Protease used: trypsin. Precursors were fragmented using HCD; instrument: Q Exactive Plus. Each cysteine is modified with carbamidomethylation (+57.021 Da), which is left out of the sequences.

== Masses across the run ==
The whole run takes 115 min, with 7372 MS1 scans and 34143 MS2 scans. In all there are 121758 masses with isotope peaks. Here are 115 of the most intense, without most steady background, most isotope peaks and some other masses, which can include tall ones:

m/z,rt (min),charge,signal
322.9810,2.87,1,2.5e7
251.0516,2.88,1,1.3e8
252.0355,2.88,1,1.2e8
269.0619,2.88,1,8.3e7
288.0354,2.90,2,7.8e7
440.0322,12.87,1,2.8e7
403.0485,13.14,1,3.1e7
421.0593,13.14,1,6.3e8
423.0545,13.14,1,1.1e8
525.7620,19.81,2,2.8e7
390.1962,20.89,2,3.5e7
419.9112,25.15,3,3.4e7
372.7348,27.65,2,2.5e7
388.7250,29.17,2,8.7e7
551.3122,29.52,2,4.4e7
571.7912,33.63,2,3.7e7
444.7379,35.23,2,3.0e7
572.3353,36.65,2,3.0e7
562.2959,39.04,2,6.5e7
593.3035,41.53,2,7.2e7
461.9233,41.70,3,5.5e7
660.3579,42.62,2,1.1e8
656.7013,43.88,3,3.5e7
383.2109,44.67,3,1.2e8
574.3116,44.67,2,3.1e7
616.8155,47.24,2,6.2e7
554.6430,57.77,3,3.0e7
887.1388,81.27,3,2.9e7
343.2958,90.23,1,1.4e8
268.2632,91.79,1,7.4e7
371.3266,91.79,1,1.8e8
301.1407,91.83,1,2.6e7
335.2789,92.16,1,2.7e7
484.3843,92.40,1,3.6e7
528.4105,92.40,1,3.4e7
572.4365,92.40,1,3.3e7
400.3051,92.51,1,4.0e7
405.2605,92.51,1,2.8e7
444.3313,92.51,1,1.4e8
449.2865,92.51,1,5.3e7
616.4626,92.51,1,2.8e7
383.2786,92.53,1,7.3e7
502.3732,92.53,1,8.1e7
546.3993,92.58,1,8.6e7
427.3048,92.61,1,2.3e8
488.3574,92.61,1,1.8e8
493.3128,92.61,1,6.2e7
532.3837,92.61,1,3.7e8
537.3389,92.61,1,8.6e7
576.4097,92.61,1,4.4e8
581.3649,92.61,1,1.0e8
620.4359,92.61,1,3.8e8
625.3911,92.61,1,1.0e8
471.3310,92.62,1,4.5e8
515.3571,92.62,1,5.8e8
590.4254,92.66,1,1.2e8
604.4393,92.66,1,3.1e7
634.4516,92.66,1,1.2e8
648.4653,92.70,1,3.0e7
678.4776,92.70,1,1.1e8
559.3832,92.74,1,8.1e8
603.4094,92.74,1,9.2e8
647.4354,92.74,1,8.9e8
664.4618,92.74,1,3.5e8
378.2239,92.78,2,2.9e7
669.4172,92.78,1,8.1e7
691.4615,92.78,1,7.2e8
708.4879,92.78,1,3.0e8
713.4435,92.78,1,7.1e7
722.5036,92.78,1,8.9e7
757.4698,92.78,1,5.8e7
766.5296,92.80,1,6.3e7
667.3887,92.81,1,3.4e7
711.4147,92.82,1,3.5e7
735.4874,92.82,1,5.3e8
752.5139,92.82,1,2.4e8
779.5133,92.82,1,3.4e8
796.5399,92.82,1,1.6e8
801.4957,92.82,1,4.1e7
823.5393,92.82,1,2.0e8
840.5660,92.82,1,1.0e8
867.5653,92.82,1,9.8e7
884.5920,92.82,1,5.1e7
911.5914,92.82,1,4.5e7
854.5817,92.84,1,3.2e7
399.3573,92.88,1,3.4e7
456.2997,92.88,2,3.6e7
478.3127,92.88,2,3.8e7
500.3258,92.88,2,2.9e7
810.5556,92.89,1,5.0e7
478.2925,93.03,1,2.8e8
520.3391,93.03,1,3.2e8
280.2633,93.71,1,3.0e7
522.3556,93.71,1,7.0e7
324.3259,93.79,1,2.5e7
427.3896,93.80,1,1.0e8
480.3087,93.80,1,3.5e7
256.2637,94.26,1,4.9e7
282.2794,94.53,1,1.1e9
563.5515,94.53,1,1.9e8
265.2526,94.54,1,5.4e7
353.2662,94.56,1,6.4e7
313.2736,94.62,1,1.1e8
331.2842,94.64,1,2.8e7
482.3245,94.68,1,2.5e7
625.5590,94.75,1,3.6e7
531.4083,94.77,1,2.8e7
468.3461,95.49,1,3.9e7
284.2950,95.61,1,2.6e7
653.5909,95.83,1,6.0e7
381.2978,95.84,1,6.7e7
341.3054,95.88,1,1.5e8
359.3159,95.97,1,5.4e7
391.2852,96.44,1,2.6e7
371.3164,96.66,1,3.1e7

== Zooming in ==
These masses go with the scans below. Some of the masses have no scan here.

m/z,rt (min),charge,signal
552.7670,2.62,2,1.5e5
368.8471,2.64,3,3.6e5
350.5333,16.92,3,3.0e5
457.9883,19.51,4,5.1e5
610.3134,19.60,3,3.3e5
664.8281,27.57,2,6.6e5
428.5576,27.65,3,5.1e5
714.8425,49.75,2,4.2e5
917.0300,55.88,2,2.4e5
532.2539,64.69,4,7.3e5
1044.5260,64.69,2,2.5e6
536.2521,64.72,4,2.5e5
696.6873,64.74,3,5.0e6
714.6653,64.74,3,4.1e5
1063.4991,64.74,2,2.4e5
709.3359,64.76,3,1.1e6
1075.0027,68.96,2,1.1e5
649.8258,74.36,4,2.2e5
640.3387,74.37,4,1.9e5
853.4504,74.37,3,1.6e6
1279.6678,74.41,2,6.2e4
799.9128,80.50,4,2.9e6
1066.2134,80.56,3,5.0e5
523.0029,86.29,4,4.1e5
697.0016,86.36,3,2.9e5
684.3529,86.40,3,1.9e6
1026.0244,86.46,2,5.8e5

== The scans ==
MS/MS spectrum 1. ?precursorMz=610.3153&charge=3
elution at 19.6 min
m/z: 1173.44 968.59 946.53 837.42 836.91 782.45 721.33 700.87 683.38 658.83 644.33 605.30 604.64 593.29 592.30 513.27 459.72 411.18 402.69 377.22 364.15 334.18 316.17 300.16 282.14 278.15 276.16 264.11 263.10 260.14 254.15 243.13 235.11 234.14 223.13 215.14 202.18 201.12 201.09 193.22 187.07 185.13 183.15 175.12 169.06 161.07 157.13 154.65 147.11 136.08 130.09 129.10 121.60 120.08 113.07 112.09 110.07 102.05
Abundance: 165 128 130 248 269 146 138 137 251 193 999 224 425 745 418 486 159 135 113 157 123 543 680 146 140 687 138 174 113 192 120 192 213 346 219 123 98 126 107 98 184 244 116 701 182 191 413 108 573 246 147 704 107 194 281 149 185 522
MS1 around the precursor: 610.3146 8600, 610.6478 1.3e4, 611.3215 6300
Interpretation: RLQDIGVENTED(+14.02)NRR [0.60] or RLQDIGVENTE(+14.02)DNRR [0.25] or something unlisted [0.15]
The site of the modification is ambiguous.
Interpreted peaks (best match): 593.29 y10-H2O++, 175.12 y1+, 102.05 imm. E, 513.27 b4+, 604.64 prec-NH3+++, 836.91 y14++, 683.38 b6+, 223.13 y3++, 658.83 y11++, 459.72 y7++, 112.09 imm. R-NH3, 782.45 b7+, 402.69 y6++

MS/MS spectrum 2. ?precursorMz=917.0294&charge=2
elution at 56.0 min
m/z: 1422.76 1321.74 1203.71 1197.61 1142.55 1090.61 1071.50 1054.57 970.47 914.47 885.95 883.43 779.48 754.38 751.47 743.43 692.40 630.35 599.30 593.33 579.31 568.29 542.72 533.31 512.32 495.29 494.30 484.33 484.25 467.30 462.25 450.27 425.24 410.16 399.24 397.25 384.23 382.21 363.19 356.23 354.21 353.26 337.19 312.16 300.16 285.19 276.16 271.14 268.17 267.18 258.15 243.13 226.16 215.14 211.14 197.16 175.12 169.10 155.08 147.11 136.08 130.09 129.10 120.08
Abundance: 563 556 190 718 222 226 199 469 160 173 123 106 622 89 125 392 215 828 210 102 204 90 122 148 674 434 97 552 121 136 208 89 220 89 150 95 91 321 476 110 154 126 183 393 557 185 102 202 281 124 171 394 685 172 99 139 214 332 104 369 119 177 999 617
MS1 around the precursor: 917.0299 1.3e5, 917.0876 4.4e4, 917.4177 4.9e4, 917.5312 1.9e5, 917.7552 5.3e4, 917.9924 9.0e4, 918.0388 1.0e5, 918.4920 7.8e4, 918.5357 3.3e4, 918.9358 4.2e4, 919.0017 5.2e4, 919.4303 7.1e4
Interpretation: no confident match

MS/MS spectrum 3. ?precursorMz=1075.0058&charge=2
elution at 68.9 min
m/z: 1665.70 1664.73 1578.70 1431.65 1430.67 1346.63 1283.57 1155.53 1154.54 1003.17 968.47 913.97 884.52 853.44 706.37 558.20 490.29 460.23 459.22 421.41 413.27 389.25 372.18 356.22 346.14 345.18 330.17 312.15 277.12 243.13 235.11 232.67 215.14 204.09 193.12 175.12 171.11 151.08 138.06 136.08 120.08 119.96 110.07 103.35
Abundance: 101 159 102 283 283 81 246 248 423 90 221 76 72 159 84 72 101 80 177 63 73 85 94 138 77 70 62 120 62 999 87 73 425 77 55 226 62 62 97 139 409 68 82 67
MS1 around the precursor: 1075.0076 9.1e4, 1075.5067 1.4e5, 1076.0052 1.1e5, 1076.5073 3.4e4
Interpretation: none found

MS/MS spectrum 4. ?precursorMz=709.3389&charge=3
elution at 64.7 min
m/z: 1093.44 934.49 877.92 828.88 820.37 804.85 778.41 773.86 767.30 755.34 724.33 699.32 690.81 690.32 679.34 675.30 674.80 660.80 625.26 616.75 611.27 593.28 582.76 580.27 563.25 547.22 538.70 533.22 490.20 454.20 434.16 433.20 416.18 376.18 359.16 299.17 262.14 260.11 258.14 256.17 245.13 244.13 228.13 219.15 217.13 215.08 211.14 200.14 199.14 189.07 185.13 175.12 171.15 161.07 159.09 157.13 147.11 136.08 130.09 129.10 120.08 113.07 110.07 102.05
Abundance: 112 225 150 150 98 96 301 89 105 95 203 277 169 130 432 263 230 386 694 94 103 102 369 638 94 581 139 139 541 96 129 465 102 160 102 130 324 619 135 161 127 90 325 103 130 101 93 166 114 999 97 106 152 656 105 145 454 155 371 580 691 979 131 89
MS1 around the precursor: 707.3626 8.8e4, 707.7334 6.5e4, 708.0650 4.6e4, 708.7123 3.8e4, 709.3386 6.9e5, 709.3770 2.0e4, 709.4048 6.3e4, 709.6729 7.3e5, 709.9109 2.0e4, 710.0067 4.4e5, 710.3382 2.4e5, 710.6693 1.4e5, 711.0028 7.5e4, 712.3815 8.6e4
Interpretation: no peptide assigned

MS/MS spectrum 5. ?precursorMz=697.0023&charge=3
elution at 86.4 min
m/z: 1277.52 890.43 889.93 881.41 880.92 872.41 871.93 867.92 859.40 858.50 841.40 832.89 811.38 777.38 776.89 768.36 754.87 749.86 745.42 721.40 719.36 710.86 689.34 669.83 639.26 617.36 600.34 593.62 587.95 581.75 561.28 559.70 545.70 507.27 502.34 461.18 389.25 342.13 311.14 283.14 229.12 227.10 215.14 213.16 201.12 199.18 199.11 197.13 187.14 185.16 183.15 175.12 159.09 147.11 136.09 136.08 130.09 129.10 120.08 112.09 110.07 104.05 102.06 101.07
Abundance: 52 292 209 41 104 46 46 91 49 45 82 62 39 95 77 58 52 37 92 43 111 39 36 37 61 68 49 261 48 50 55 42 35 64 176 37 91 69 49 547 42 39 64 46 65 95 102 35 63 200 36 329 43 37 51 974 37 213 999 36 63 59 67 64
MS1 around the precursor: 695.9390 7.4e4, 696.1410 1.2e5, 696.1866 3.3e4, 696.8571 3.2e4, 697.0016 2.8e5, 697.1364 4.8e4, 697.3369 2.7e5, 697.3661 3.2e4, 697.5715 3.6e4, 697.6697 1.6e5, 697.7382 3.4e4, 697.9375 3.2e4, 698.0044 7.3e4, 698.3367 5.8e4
Interpretation: FYPEDVAEELIQDITLR + a potassium ion in place of a proton (+37.956 Da) (site open) [0.90]
Interpreted peaks: 120.08 imm. F, 136.08 imm. Y, 283.14 a2+, 175.12 y1+, 890.43 y15++ isotope, 593.62 y15+++, 889.93 y15++, 502.34 y4+, 719.36 y12++, 880.92 y15-H2O++, 199.11 int. PE-CO, 745.42 y6+, 389.25 y3+, 841.40 y14++, 776.89 y13++, 342.13 int. PED, 617.36 y5+, 102.06 imm. E, 201.12 int. DI-CO, 101.07 imm. Q, 215.14 int. IT, 187.14 int. IT-CO, 832.89 y14-NH3++, 768.36 y13-NH3++, 561.28 y9-NH3++, 600.34 y5-NH3+, 311.14 b2+, 858.50 y7+, 229.12 int. DI, 881.41 y15-NH3++, 710.86 y12-NH3++, 227.10 int. PE, 669.83 y11++, 112.09 imm. R-NH3, 197.13 int. IT-H2O

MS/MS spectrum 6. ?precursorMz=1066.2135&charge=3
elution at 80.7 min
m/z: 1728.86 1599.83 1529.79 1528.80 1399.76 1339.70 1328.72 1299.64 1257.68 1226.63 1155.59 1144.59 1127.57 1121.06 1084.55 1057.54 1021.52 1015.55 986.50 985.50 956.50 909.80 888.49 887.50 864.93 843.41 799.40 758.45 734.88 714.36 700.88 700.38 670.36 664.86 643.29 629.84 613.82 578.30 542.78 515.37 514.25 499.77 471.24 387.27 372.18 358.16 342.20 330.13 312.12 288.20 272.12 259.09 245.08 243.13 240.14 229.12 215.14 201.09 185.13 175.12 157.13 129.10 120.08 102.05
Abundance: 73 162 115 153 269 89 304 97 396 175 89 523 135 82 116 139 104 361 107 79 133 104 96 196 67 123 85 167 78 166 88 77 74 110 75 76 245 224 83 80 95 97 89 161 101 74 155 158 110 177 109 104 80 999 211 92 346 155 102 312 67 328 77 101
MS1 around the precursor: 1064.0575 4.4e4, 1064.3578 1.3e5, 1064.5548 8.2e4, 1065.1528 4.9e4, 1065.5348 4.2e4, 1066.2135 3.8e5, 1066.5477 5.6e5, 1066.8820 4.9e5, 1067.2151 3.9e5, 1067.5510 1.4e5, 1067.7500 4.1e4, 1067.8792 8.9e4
Interpretation: LEAE(+14.02)K(+14.02)DELQAALEEAEAALEQEENKVLR [0.45] or LEAE(+14.02)KD(+14.02)ELQAALEEAEAALEQEENKVLR [0.15] or LEAEK(+14.02)D(+14.02)ELQAALEEAEAALEQEENKVLR [0.10] or LE(+14.02)AE(+14.02)KDELQAALEEAEAALEQEENKVLR [0.10] or something unlisted [0.20]
The site of the modification is ambiguous.
Interpreted peaks (best match): 243.13 b2+, 1144.59 y9+, 1257.68 y10+, 1015.55 y8+, 215.14 a2+, 175.12 y1+, 1328.72 y11+, 1399.76 y12+, 613.82 b11++, 578.30 b10++, 887.50 y7+, 288.20 y2+, 1226.63 b11+, 758.45 y6+, 714.36 b6+, 1599.83 y14+, 387.27 y3+, 330.13 int. EEA, 201.09 int. EA, 1528.80 y13+, 1127.57 y9-NH3+, 956.50 b8+, 843.41 b7+, 1084.55 b9+, 664.86 y11++, 312.12 int. EEA-H2O, 272.12 int. AEA, 1021.52 y18++, 259.09 int. EE, 185.13 int. AL, 102.05 imm. E, 372.18 int. LEE, 499.77 y8-NH3++, 1299.64 y23++, 1155.59 b10+, 1339.70 b12+, 700.88 y12++ isotope, 799.40 b14++, 542.78 b9++, 1121.06 y20++, 245.08 int. DE, 515.37 y4+, 985.50 y26+++, 734.88 b13++, 700.38 y12++, 670.36 b12++, 358.16 int. DEL, 1728.86 y15+, 157.13 int. AL-CO, 864.93 y15++

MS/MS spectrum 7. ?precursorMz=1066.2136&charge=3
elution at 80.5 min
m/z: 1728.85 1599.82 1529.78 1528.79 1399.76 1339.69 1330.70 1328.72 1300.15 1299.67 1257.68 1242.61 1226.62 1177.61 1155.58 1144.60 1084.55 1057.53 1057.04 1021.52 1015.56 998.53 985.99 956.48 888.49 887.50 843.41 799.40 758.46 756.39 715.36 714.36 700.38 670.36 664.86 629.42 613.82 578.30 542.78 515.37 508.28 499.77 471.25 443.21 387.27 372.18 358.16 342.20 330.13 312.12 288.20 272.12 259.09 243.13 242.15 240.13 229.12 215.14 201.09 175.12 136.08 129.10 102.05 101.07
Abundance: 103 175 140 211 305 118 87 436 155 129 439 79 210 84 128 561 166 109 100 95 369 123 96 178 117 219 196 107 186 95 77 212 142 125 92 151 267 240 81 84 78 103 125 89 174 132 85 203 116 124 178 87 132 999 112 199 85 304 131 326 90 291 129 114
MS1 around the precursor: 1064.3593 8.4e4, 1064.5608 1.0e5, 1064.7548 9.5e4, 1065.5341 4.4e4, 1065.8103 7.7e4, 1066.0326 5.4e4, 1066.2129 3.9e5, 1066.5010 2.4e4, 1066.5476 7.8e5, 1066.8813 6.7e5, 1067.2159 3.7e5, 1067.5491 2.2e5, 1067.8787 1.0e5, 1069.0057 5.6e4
Interpretation: LEAEK(+14.02)D(+14.02)ELQAALEEAEAALEQEENKVLR [0.60] or LEAEKD(+14.02)E(+14.02)LQAALEEAEAALEQEENKVLR [0.15] or LEAE(+14.02)KD(+14.02)ELQAALEEAEAALEQEENKVLR [0.05] or LEAE(+14.02)K(+14.02)DELQAALEEAEAALEQEENKVLR [0.05] or something unlisted [0.15]
The site of the modification is ambiguous.
Interpreted peaks (best match): 243.13 b2+, 1144.60 y9+, 1257.68 y10+, 1328.72 y11+, 1015.56 y8+, 175.12 y1+, 1399.76 y12+, 215.14 a2+, 613.82 b11++, 578.30 b10++, 887.50 y7+, 714.36 b6+, 1528.79 y13+, 1226.62 b11+, 843.41 b7+, 758.46 y6+, 288.20 y2+, 956.48 b8+, 1599.82 y14+, 387.27 y3+, 1084.55 b9+, 700.38 y12++, 372.18 int. D(+14.02)EL, 259.09 int. D(+14.02)E, 201.09 int. EA, 102.05 imm. E, 1155.58 b10+, 670.36 b12++, 312.12 int. EAE-H2O, 998.53 y8-NH3+, 1339.69 b12+, 330.13 int. EAE, 101.07 imm. Q, 242.15 int. LQ, 799.40 b14++, 1728.85 y15+, 499.77 y8-NH3++, 1057.04 y19++, 985.99 y17++, 1021.52 y18++, 756.39 y13-NH3++, 664.86 y11++, 443.21 b4+, 272.12 int. AEA, 1177.61 y21++, 515.37 y4+, 542.78 b9++, 508.28 y8++

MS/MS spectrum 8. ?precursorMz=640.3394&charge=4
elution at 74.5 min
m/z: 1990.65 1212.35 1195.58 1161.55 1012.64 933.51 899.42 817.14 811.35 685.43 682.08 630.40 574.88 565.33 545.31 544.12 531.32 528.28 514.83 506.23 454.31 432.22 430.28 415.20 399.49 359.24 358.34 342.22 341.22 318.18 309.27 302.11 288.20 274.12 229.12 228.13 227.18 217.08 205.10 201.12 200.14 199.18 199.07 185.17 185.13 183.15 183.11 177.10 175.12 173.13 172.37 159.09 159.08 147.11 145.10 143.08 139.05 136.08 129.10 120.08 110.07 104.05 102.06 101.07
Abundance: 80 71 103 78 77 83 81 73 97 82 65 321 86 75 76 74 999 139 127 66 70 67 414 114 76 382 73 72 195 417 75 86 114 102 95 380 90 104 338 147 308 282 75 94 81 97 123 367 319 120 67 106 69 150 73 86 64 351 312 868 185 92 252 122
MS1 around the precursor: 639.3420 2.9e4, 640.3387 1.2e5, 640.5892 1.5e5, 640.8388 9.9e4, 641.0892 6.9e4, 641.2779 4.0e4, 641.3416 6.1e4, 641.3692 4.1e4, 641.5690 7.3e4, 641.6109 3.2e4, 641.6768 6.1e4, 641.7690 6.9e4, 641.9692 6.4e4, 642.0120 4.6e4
Interpretation: GFLINLIDSPGHVDFSSEVTAALR [0.90]
Interpreted peaks: 531.32 y5+, 120.08 imm. F, 318.18 b3+, 430.28 y4+, 359.24 y3+, 228.13 int. IN, 177.10 a2+, 205.10 b2+, 630.40 y6+, 175.12 y1+, 200.14 int. IN-CO, 199.18 int. LI-CO, 102.06 imm. E, 341.22 int. LIN, 110.07 imm. H, 201.12 int. VT, 528.28 b5-NH3+, 183.11 int. VT-H2O, 173.13 int. VT-CO, 288.20 y2+, 217.08 int. SE, 229.12 int. ID, 227.18 int. LI, 143.08 int. AA, 933.51 y9+, 185.13 int. AL, 545.31 b5+, 199.07 int. SE-H2O, 342.22 y3-NH3+, 506.23 int. PGHVD

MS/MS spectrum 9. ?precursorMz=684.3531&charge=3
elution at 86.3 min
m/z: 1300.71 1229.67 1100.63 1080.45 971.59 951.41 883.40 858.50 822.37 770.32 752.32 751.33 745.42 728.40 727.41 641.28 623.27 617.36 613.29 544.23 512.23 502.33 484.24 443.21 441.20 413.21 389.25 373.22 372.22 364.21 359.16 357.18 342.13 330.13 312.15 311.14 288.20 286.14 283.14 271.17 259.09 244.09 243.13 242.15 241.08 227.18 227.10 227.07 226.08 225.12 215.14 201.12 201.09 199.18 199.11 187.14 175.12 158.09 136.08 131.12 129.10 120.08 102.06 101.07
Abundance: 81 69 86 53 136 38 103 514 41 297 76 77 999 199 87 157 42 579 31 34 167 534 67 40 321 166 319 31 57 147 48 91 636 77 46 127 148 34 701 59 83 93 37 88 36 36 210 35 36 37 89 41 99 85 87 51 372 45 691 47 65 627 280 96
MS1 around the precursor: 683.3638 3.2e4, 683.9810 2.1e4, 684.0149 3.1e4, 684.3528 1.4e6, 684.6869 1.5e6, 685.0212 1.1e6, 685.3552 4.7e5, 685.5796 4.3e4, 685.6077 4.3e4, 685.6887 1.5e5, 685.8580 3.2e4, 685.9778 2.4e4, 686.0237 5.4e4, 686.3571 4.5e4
Compared with scan 5, the neutral mass is about 37.95 Da lighter. Recurring here: that scan's b2+, y1+, y3+, y4+, y5+, y6+ and y7+.
Interpretation: FYPEDVAEELIQDITLR [0.99]
Interpreted peaks: 745.42 y6+, 283.14 a2+, 136.08 imm. Y, 342.13 int. PED, 120.08 imm. F, 617.36 y5+, 502.33 y4+, 858.50 y7+, 175.12 y1+, 441.20 int. PEDV, 389.25 y3+, 102.06 imm. E, 227.10 int. PE, 728.40 y6-NH3+, 512.23 int. PEDVA, 641.28 int. PEDVAE, 288.20 y2+, 364.21 y6-H2O++, 971.59 y8+, 311.14 b2+, 201.09 int. AE, 101.07 imm. Q, 244.09 int. QD, 357.18 int. IQD, 215.14 int. IT, 242.15 int. IQ, 727.41 y6-H2O+, 199.11 int. PE-CO, 1100.63 y9+, 199.18 int. LI-CO, 259.09 int. EE, 1300.71 y11+, 330.13 int. AEE, 751.33 b6+, 1229.67 y10+, 271.17 y2-NH3+, 372.22 y3-NH3+, 1080.45 b9+, 187.14 int. IT-CO, 158.09 y1-NH3+, 822.37 b7+, 443.21 int. AEEL, 951.41 b8+, 225.12 int. EL-H2O, 243.13 int. EL, 227.18 int. LI, 241.08 int. EE-H2O, 286.14 int. DVA, 373.22 y6++

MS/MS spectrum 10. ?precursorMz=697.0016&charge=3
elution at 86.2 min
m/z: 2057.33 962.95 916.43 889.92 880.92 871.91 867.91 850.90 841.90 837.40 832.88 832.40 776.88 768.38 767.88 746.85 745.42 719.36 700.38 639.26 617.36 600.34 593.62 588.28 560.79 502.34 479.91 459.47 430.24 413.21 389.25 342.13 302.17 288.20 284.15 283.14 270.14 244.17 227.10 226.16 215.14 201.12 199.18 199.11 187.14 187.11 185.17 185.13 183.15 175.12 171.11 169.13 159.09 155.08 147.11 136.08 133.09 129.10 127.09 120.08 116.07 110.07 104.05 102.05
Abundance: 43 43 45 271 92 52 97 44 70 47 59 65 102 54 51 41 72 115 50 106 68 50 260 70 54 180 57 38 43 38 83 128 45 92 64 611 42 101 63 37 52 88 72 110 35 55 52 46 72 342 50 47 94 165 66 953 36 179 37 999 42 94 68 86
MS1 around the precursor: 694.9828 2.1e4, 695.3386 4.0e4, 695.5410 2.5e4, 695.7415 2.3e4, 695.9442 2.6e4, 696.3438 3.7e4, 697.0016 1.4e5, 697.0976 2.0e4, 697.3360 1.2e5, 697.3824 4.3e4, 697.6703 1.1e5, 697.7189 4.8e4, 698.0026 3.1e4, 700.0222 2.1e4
The same precursor as scan 5 and at about the same time. A modification may sit on another residue here, which would move the fragments between the two sites. Recurring here: that scan's y3+, y4+, y5+, y6+, y12++, y13++, y15++ and y15+++.
Interpretation: FYPEDVAEELIQDITLR + a potassium ion in place of a proton (+37.956 Da) (site open) [0.90]
Interpreted peaks: 120.08 imm. F, 136.08 imm. Y, 283.14 a2+, 175.12 y1+, 889.92 y15++, 593.62 y15+++, 502.34 y4+, 342.13 int. PED, 719.36 y12++, 199.11 int. PE-CO, 776.88 y13++, 288.20 y2+, 880.92 y15-H2O++, 102.05 imm. E, 389.25 y3+, 745.42 y6+, 617.36 y5+, 832.40 y14-H2O++, 227.10 int. PE, 832.88 y14-NH3++, 768.38 y13-NH3++, 215.14 int. IT, 767.88 y13-H2O++, 600.34 y5-NH3+, 171.11 int. VA, 962.95 y16-NH3++, 187.14 int. IT-CO

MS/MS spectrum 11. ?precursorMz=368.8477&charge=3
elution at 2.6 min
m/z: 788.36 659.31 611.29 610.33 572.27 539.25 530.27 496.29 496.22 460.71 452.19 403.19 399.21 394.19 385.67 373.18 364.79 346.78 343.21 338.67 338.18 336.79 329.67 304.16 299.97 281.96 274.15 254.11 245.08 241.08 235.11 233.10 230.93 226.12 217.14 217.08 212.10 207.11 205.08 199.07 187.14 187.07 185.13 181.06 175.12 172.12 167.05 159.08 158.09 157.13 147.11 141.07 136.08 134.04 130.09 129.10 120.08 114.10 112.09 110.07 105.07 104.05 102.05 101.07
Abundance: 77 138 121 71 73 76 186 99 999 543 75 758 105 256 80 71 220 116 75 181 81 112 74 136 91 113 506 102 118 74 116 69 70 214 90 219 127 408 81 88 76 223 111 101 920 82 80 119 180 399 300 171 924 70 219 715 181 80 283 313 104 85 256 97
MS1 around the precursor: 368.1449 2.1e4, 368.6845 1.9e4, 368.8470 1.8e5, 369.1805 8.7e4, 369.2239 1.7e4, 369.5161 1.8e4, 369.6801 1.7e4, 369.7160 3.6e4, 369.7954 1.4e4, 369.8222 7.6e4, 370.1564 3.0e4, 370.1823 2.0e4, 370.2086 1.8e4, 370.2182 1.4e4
Interpretation: LADEESRER [0.99]
Interpreted peaks: 496.22 y8++, 175.12 y1+, 403.19 y6++, 460.71 y7++, 274.15 y4++, 157.13 a2+, 112.09 imm. R-NH3, 102.05 imm. E, 394.19 y6-H2O++, 187.07 int. AD, 217.08 int. ES, 530.27 y4-NH3+, 338.67 y5++, 158.09 y1-NH3+, 659.31 y5-NH3+, 304.16 y2+, 159.08 int. AD-CO, 245.08 int. DE, 185.13 b2+, 199.07 int. ES-H2O, 788.36 y6-NH3+, 452.19 y7-NH3++, 329.67 y5-H2O++, 373.18 int. ESR

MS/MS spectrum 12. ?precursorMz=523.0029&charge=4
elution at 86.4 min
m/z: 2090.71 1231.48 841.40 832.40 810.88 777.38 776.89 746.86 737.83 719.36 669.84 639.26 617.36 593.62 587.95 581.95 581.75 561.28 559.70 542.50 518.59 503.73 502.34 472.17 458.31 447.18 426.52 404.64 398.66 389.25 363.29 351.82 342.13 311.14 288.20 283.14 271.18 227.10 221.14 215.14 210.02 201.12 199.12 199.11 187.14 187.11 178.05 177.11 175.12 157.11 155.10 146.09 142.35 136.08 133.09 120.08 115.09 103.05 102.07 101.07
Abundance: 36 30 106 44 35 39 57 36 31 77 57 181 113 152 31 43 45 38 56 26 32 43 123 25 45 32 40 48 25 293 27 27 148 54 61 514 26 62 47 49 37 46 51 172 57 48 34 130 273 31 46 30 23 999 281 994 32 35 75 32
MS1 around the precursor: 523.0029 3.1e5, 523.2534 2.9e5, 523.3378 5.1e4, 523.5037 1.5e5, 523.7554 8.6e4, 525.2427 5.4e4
The same neutral mass as scan 10, at another charge and at about the same time. Recurring here: scan 10's y1+, y2+, y3+, y4+, y5+, y12++ and y13++.
Interpretation: FYPEDVAEELIQDITLR plus a potassium ion in place of a proton (+37.956 Da), site not determined [0.90]
Interpreted peaks: 136.08 imm. Y, 120.08 imm. F, 283.14 a2+, 389.25 y3+, 175.12 y1+, 199.11 int. PE-CO, 342.13 int. PED, 502.34 y4+, 617.36 y5+, 841.40 y14++, 719.36 y12++, 227.10 int. PE, 288.20 y2+, 669.84 y11++, 776.89 y13++, 187.14 int. IT-CO, 311.14 b2+, 215.14 int. IT, 832.40 y14-H2O++, 101.07 imm. Q, 157.11 y1-H2O+, 1231.48 b10+, 271.18 y2-NH3+

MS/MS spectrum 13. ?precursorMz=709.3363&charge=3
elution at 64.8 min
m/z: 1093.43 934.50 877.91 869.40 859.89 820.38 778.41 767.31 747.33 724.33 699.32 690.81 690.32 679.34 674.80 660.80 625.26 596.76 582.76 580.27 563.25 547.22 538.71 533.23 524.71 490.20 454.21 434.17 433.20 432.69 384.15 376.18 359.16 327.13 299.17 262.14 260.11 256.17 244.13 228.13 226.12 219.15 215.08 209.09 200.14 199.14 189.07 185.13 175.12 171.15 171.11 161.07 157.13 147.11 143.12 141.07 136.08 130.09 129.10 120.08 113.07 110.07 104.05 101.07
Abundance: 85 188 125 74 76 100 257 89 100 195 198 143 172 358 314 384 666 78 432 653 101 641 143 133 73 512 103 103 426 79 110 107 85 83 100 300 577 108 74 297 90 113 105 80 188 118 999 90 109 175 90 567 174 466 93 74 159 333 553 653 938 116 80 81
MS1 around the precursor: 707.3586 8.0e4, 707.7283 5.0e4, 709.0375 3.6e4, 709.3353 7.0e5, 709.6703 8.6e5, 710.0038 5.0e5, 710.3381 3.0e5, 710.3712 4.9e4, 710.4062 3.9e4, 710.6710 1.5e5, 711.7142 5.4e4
Interpretation: GMALNLEPDNVGVVVFGNDK and a calcium ion in place of two protons (+37.947 Da), position not fixed by the fragments [0.90]
Interpreted peaks: 189.07 b2+, 120.08 imm. F, 580.27 y5+, 260.11 b3+, 161.07 a2+, 129.10 y1-H2O+, 147.11 y1+, 433.20 y4+, 679.34 y6+, 130.09 y1-NH3+, 262.14 y2+, 228.13 int. LN, 778.41 y7+, 200.14 int. LN-CO, 934.50 y9+, 171.15 int. VV-CO, 157.13 int. AL-CO, 199.14 int. VV, 256.17 int. VGV, 376.18 y3+, 434.17 int. FGND, 563.25 y5-NH3+, 299.17 int. ALN, 185.13 int. AL, 767.31 b7+, 1093.43 b10+, 359.16 y3-NH3+, 327.13 int. PDN, 104.05 imm. M, 244.13 y2-H2O+

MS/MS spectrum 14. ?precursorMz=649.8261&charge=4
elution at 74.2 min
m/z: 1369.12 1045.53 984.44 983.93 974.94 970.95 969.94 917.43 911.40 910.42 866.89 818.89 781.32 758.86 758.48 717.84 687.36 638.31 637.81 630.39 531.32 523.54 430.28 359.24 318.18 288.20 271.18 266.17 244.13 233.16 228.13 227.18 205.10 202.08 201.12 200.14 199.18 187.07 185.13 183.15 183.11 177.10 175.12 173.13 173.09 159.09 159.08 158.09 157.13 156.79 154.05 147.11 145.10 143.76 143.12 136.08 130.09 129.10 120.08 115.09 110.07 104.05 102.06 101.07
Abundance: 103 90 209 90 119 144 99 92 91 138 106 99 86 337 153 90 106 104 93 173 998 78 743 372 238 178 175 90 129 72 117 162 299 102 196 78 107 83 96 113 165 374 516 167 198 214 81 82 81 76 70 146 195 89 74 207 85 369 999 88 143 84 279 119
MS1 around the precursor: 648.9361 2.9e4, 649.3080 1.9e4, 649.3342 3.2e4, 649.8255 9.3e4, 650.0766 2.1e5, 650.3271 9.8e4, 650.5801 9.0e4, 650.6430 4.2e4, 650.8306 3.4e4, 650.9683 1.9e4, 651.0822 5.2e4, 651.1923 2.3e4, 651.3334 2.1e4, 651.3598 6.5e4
Interpretation: GFLINLIDSPGHVDFSSEVTAALR, carrying a potassium ion in place of a proton (+37.956 Da) at an undetermined site [0.40] or something unlisted [0.60]
Interpreted peaks: 120.08 imm. F, 531.32 y5+, 430.28 y4+, 175.12 y1+, 177.10 a2+, 359.24 y3+, 758.86 b14++, 205.10 b2+, 102.06 imm. E, 318.18 b3+, 173.09 int. TA, 201.12 int. VT, 145.10 int. TA-CO, 288.20 y2+, 271.18 y2-NH3+, 630.39 y6+, 173.13 int. VT-CO, 183.11 int. VT-H2O, 227.18 int. LI, 110.07 imm. H, 910.42 b17-H2O++, 244.13 int. TAA, 974.94 b18-H2O++, 228.13 int. IN, 199.18 int. LI-CO, 969.94 y18++, 185.13 int. AL, 266.17 y5++, 158.09 y1-NH3+, 157.13 int. AL-CO, 200.14 int. IN-CO

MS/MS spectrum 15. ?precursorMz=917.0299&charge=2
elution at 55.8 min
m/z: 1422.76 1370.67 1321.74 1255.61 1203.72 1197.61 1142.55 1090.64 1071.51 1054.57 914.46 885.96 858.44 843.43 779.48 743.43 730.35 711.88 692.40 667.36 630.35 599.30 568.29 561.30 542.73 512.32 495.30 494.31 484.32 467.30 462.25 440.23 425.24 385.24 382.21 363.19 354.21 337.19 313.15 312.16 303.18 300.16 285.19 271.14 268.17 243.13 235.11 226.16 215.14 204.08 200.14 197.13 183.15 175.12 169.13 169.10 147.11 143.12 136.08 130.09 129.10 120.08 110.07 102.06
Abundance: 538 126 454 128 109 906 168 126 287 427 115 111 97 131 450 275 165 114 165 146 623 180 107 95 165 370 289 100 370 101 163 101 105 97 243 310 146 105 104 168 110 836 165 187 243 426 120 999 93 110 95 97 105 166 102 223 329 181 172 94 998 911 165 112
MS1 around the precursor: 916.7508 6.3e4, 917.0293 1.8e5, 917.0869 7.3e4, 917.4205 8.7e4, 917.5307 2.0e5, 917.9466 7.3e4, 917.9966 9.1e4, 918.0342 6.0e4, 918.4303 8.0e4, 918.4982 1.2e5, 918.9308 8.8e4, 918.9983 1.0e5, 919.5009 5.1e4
Interpretation: not identified

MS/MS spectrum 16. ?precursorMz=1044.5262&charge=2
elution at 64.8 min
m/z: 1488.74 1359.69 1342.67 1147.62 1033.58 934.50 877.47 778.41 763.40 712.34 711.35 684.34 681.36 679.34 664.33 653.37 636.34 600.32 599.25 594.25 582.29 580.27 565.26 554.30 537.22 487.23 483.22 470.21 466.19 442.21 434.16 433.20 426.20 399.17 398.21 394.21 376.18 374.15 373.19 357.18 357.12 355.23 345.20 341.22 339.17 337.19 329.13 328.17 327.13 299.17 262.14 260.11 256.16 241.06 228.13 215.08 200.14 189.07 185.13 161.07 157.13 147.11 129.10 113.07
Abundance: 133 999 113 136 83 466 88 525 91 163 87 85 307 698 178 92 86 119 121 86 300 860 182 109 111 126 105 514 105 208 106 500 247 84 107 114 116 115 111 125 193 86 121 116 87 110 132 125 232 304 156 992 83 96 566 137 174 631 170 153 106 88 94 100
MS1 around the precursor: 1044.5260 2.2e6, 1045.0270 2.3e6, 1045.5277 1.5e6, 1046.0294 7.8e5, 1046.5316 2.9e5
Relative to scan 13, the neutral mass is about 37.95 Da lighter. Shared peaks include scan 13's y1+, y2+, y3+, y4+, y5+, y6+, y7+ and y9+.
Interpretation: GMALNLEPDNVGVVVFGNDK [0.99]
Interpreted peaks: 1359.69 y13+, 260.11 b3+, 580.27 y5+, 679.34 y6+, 189.07 b2+, 228.13 int. LN, 778.41 y7+, 470.21 b5-NH3+, 433.20 y4+, 934.50 y9+, 299.17 int. ALN, 582.29 int. PDNVGV, 426.20 int. PDNV, 327.13 int. PDN, 200.14 int. LN-CO, 185.13 int. AL, 712.34 b7-NH3+, 262.14 y2+, 161.07 a2+, 1147.62 y11+, 1488.74 y14+, 487.23 b5+, 357.18 int. NLE, 345.20 a4+, 600.32 b6+, 376.18 y3+, 341.22 int. LNL, 1342.67 y13-NH3+, 373.19 b4+, 157.13 int. AL-CO, 483.22 int. PDNVG, 129.10 y1-H2O+, 877.47 y8+, 147.11 y1+, 711.35 b7-H2O+, 339.17 int. NLE-H2O, 355.23 int. VGVV, 256.16 int. VGV, 1033.58 y10+

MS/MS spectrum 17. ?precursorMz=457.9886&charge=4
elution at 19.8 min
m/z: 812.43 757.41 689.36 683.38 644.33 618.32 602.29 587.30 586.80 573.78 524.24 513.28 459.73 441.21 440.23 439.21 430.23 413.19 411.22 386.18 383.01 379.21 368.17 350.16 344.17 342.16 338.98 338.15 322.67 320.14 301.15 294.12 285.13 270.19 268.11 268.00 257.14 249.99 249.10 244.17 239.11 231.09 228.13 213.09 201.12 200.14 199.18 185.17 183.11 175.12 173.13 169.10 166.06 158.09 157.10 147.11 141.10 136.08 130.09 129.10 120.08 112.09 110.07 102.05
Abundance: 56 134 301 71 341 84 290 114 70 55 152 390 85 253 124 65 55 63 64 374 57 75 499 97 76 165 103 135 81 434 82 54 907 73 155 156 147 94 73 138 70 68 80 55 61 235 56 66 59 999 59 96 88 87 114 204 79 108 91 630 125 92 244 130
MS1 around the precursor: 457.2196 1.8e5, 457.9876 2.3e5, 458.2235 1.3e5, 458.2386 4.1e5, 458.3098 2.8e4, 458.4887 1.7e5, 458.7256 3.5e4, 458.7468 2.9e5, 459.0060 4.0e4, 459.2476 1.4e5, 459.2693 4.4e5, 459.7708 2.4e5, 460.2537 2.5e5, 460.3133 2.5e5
Interpretation: RLQDIGVENTED(+14.02)NRR [0.45] or RLQDIGVENTE(+14.02)DNRR [0.20] or RLQDIGVENTEDNR(+14.02)R [0.20] or something unlisted [0.15]
The site of the modification is ambiguous.
Interpreted peaks (best match): 175.12 y1+, 513.28 b4+, 602.29 y10++, 524.24 y8++, 257.14 b4++, 102.05 imm. E, 112.09 imm. R-NH3, 158.09 y1-NH3+, 459.73 y7++, 270.19 b2+, 683.38 b6+, 573.78 y9++

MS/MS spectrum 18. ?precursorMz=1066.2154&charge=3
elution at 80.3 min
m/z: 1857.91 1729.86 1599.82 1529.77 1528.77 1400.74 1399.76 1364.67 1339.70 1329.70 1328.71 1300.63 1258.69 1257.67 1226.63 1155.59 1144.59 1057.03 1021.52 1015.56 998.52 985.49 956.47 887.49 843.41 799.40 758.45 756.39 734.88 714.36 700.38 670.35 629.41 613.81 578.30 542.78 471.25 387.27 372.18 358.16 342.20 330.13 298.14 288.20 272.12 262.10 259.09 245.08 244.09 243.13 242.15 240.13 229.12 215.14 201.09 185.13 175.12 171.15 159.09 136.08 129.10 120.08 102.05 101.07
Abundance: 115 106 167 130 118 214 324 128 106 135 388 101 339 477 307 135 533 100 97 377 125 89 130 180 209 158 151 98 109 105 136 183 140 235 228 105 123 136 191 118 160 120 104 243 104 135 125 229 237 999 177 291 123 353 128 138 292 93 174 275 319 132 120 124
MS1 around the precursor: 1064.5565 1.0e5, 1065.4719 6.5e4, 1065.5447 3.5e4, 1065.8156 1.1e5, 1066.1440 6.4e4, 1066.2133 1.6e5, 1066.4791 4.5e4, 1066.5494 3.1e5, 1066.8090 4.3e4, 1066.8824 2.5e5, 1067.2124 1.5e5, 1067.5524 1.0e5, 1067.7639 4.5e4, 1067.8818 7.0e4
Interpretation: LEAE(+14.02)KD(+14.02)ELQAALEEAEAALEQEENKVLR [0.40] or LEAEK(+14.02)D(+14.02)ELQAALEEAEAALEQEENKVLR [0.25] or LEAE(+14.02)K(+14.02)DELQAALEEAEAALEQEENKVLR [0.10] or LEAEKD(+14.02)E(+14.02)LQAALEEAEAALEQEENKVLR [0.05] or something unlisted [0.20]
The site of the modification is ambiguous.
Interpreted peaks (best match): 243.13 b2+, 1144.59 y9+, 1257.67 y10+, 1328.71 y11+, 1015.56 y8+, 215.14 a2+, 1399.76 y12+, 1226.63 b11+, 175.12 y1+, 288.20 y2+, 244.09 int. EN, 613.81 b11++, 578.30 b10++, 843.41 b7+, 372.18 int. D(+14.02)EL, 670.35 b12++, 887.49 y7+, 242.15 int. LQ, 1599.82 y14+, 799.40 b14++, 758.45 y6+, 629.41 y5+, 185.13 int. AL, 387.27 y3+, 700.38 y12++, 1155.59 b10+, 956.47 b8+, 1529.77 y13+ isotope, 201.09 int. EA, 259.09 int. D(+14.02)E, 998.52 y8-NH3+, 101.07 imm. Q, 102.05 imm. E, 330.13 int. EEA, 1528.77 y13+, 1857.91 y16+, 734.88 b13++, 1339.70 b12+, 714.36 b6+, 542.78 b9++, 272.12 int. AEA, 1057.03 y19++, 756.39 y13-NH3++, 1021.52 y18++

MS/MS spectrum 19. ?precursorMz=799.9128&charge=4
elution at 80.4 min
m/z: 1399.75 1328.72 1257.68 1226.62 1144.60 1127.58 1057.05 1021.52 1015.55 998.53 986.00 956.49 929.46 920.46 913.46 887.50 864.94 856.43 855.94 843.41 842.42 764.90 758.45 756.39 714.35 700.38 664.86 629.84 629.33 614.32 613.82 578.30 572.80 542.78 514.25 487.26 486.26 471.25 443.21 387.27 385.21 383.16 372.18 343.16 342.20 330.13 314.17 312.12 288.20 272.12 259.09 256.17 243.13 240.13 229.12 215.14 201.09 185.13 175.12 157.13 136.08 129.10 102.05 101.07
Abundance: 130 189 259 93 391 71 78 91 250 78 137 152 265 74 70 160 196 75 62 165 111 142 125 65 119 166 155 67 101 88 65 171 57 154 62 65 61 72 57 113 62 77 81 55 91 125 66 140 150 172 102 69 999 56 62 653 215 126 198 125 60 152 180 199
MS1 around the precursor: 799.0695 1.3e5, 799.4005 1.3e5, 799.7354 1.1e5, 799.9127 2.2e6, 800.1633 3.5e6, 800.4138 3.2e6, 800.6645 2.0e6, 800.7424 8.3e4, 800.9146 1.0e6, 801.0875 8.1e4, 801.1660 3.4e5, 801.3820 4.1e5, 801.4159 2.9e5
Interpretation: LEAEKD(+14.02)E(+14.02)LQAALEEAEAALEQEENKVLR [0.40] or LEAEK(+14.02)D(+14.02)ELQAALEEAEAALEQEENKVLR [0.20] or LEAE(+14.02)KD(+14.02)ELQAALEEAEAALEQEENKVLR [0.10] or LEAEK(+14.02)DE(+14.02)LQAALEEAEAALEQEENKVLR [0.10] or something unlisted [0.20]
The site of the modification is ambiguous.
Interpreted peaks (best match): 243.13 b2+, 215.14 a2+, 1144.60 y9+, 929.46 y16++, 1257.68 y10+, 1015.55 y8+, 201.09 int. EA, 101.07 imm. Q, 175.12 y1+, 864.94 y15++, 1328.72 y11+, 102.05 imm. E, 272.12 int. AEA, 578.30 b10++, 700.38 y12++, 843.41 b7+, 887.50 y7+, 664.86 y11++, 542.78 b9++, 956.49 b8+, 288.20 y2+, 764.90 y13++, 312.12 int. EAE-H2O, 986.00 y17++, 1399.75 y12+, 185.13 int. AL, 758.45 y6+, 157.13 int. AL-CO, 330.13 int. EAE, 387.27 y3+, 259.09 int. EE, 1226.62 b11+, 1021.52 y18++, 614.32 b11++ isotope, 372.18 int. LEE, 998.53 y8-NH3+, 1057.05 y19++, 856.43 y15-NH3++, 920.46 y16-H2O++, 1127.58 y9-NH3+, 256.17 int. AAL, 314.17 b3+, 613.82 b11++, 756.39 y13-NH3++, 514.25 int. D(+14.02)E(+14.02)LQ, 385.21 int. E(+14.02)LQ, 855.94 y15-H2O++, 572.80 y9++, 443.21 b4+, 343.16 int. AEAA

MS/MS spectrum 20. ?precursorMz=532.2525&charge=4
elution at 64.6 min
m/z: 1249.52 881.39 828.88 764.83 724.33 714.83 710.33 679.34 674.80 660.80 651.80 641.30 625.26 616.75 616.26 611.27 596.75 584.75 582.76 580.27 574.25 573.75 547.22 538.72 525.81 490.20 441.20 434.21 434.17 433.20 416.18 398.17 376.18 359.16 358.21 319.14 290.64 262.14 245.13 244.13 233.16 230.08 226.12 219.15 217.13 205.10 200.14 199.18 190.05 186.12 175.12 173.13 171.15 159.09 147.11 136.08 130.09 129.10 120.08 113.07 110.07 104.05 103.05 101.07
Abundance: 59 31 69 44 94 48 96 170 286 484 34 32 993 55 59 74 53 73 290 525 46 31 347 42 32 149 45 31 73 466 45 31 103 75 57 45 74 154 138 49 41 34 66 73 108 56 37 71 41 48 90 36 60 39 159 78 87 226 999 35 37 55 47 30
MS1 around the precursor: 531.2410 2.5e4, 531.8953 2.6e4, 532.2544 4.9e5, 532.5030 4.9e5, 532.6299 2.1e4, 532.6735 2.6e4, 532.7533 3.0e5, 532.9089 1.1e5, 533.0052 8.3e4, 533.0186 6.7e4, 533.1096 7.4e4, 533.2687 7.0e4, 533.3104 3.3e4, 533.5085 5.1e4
Interpretation: GMALNLEPDNVGVVVFGNDK, carrying a calcium ion in place of two protons (+37.947 Da) at an undetermined site [0.40] or something unlisted [0.60]
Interpreted peaks: 120.08 imm. F, 580.27 y5+, 433.20 y4+, 129.10 y1-H2O+, 679.34 y6+, 147.11 y1+, 262.14 y2+, 376.18 y3+, 130.09 y1-NH3+, 359.16 y3-NH3+, 290.64 y5++, 434.17 int. FGND, 1249.52 b12+, 104.05 imm. M, 244.13 y2-H2O+, 416.18 y4-NH3+, 319.14 int. FGN

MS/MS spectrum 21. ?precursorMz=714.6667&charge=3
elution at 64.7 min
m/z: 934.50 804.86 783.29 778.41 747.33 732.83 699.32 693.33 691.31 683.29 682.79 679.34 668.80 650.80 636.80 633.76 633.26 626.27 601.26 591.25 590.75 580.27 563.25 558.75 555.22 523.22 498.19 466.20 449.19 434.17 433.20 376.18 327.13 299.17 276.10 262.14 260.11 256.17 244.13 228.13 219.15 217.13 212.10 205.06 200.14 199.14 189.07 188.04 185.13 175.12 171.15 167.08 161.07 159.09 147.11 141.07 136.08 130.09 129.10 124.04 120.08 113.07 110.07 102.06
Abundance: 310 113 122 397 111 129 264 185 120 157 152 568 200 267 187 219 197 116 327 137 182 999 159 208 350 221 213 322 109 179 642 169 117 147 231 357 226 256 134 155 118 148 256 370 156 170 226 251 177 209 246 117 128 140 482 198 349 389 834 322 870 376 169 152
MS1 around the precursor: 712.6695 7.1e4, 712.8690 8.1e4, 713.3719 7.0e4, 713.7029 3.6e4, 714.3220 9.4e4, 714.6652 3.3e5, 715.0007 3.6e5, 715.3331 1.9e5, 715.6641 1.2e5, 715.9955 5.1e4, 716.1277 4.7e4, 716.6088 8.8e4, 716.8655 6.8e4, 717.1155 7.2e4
Against scan 13, the neutral mass is about 15.99 Da heavier. Shared peaks include that scan's y1+, y2+, y3+, y4+, y5+, y6+, y7+ and y9+. Moved by the same mass: scan 13's b2+ to 205.06, b3+ to 276.10.
Interpretation: GM(+15.99)ALNLEPDNVGVVVFGNDK, carrying a calcium ion in place of two protons (+37.947 Da) at an undetermined site [0.90]
Interpreted peaks: 580.27 y5+, 120.08 imm. F, 129.10 y1-H2O+, 433.20 y4+, 679.34 y6+, 147.11 y1+, 778.41 y7+, 130.09 y1-NH3+, 205.06 b2+, 262.14 y2+, 934.50 y9+, 650.80 y12++, 699.32 y13++, 256.17 int. VGV, 212.10 b3-CH4SO+, 171.15 int. VV-CO, 276.10 b3+, 141.07 b2-CH4SO+, 693.33 prec-CH4SO+++, 434.17 int. FGND, 185.13 int. AL, 199.14 int. VV, 376.18 y3+, 563.25 y5-NH3+, 200.14 int. LN-CO, 228.13 int. LN, 102.06 imm. E, 299.17 int. ALN, 244.13 y2-H2O+

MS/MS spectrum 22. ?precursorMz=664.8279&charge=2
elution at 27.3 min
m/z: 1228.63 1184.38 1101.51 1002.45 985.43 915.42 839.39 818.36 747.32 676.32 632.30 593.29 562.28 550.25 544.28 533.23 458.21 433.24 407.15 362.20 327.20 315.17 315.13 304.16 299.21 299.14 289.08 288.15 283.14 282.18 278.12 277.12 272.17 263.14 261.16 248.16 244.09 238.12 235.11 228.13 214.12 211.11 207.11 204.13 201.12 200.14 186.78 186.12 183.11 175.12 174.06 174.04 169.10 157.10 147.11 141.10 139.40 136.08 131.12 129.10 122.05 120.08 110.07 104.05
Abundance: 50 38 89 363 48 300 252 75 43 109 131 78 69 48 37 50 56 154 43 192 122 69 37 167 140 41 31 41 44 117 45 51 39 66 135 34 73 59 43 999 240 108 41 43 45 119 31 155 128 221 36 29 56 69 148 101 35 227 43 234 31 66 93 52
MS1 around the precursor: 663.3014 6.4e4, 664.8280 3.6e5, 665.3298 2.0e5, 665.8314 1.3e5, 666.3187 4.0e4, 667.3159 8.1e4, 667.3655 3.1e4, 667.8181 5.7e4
Interpretation: no reliable match

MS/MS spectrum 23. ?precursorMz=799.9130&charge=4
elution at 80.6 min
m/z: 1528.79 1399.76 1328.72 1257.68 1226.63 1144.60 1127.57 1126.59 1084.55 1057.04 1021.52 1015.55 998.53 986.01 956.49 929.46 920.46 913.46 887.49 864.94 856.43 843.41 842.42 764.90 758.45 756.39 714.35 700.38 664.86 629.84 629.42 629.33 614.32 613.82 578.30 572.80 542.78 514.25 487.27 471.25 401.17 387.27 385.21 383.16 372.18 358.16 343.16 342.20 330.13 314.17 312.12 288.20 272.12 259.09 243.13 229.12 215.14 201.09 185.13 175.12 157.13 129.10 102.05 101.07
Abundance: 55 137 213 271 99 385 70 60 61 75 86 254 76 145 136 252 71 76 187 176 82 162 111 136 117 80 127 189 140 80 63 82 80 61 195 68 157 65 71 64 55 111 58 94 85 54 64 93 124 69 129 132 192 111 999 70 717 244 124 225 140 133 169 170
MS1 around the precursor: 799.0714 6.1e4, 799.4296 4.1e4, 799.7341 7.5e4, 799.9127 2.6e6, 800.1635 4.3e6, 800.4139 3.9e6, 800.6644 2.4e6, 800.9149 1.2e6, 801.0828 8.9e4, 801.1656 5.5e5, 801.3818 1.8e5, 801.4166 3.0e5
Interpretation: LEAE(+14.02)KD(+14.02)ELQAALEEAEAALEQEENKVLR [0.25] or LEAEKD(+14.02)E(+14.02)LQAALEEAEAALEQEENKVLR [0.25] or LEAEK(+14.02)D(+14.02)ELQAALEEAEAALEQEENKVLR [0.15] or LEAE(+14.02)KDE(+14.02)LQAALEEAEAALEQEENKVLR [0.10] or something unlisted [0.25]
The site of the modification is ambiguous.
Interpreted peaks (best match): 243.13 b2+, 215.14 a2+, 1144.60 y9+, 1257.68 y10+, 1015.55 y8+, 929.46 y16++, 201.09 int. EA, 175.12 y1+, 1328.72 y11+, 578.30 b10++, 272.12 int. AEA, 700.38 y12++, 887.49 y7+, 864.94 y15++, 101.07 imm. Q, 102.05 imm. E, 843.41 b7+, 542.78 b9++, 986.01 y17++, 664.86 y11++, 157.13 int. AL-CO, 1399.76 y12+, 764.90 y13++, 956.49 b8+, 288.20 y2+, 312.12 int. EEA-H2O, 185.13 int. AL, 330.13 int. EEA, 758.45 y6+, 387.27 y3+, 259.09 int. D(+14.02)E, 1226.63 b11+, 1021.52 y18++, 372.18 int. D(+14.02)EL, 856.43 y15-NH3++, 756.39 y13-NH3++, 614.32 b11++ isotope, 998.53 y8-NH3+, 1057.04 y19++, 920.46 y16-H2O++, 1127.57 y9-NH3+, 314.17 b3+, 572.80 y9++, 343.16 int. AEAA, 629.42 y5+, 1084.55 b9+, 613.82 b11++, 1126.59 y9-H2O+, 385.21 int. AALE, 401.17 int. EAEA, 1528.79 y13+

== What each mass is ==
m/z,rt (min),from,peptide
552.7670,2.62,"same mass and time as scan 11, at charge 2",LADEESRER
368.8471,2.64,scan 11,LADEESRER
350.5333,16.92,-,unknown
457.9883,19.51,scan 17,RLQDIGVENTED(+14.02)NRR (site uncertain)
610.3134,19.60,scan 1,RLQDIGVENTED(+14.02)NRR (site uncertain)
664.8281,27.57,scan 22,unknown
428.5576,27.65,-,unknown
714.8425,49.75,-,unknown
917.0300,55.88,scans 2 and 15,unknown
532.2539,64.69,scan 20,"GMALNLEPDNVGVVVFGNDK plus a calcium ion in place of two protons (+37.947 Da), site not determined (only a guess)"
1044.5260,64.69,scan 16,GMALNLEPDNVGVVVFGNDK
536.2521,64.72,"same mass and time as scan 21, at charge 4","GM(+15.99)ALNLEPDNVGVVVFGNDK, carrying a calcium ion in place of two protons (+37.947 Da) at an undetermined site"
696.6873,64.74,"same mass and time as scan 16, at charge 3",GMALNLEPDNVGVVVFGNDK
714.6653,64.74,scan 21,"GM(+15.99)ALNLEPDNVGVVVFGNDK and a calcium ion in place of two protons (+37.947 Da), position not fixed by the fragments"
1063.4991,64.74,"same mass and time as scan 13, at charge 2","GMALNLEPDNVGVVVFGNDK, carrying a calcium ion in place of two protons (+37.947 Da) at an undetermined site"
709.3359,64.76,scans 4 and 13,GMALNLEPDNVGVVVFGNDK with a calcium ion in place of two protons (+37.947 Da) (unlocalised)
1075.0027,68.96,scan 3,unknown
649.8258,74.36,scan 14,"GFLINLIDSPGHVDFSSEVTAALR, carrying a potassium ion in place of a proton (+37.956 Da) at an undetermined site (only a guess)"
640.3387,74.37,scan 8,GFLINLIDSPGHVDFSSEVTAALR
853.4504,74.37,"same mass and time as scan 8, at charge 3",GFLINLIDSPGHVDFSSEVTAALR
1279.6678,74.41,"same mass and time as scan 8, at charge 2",GFLINLIDSPGHVDFSSEVTAALR
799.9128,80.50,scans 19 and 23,LEAEKD(+14.02)E(+14.02)LQAALEEAEAALEQEENKVLR (only a guess)
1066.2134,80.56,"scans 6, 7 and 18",LEAEK(+14.02)D(+14.02)ELQAALEEAEAALEQEENKVLR (site uncertain)
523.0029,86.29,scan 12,"FYPEDVAEELIQDITLR and a potassium ion in place of a proton (+37.956 Da), position not fixed by the fragments"
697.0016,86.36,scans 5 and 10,FYPEDVAEELIQDITLR with a potassium ion in place of a proton (+37.956 Da) (unlocalised)
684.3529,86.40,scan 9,FYPEDVAEELIQDITLR
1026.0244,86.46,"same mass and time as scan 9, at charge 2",FYPEDVAEELIQDITLR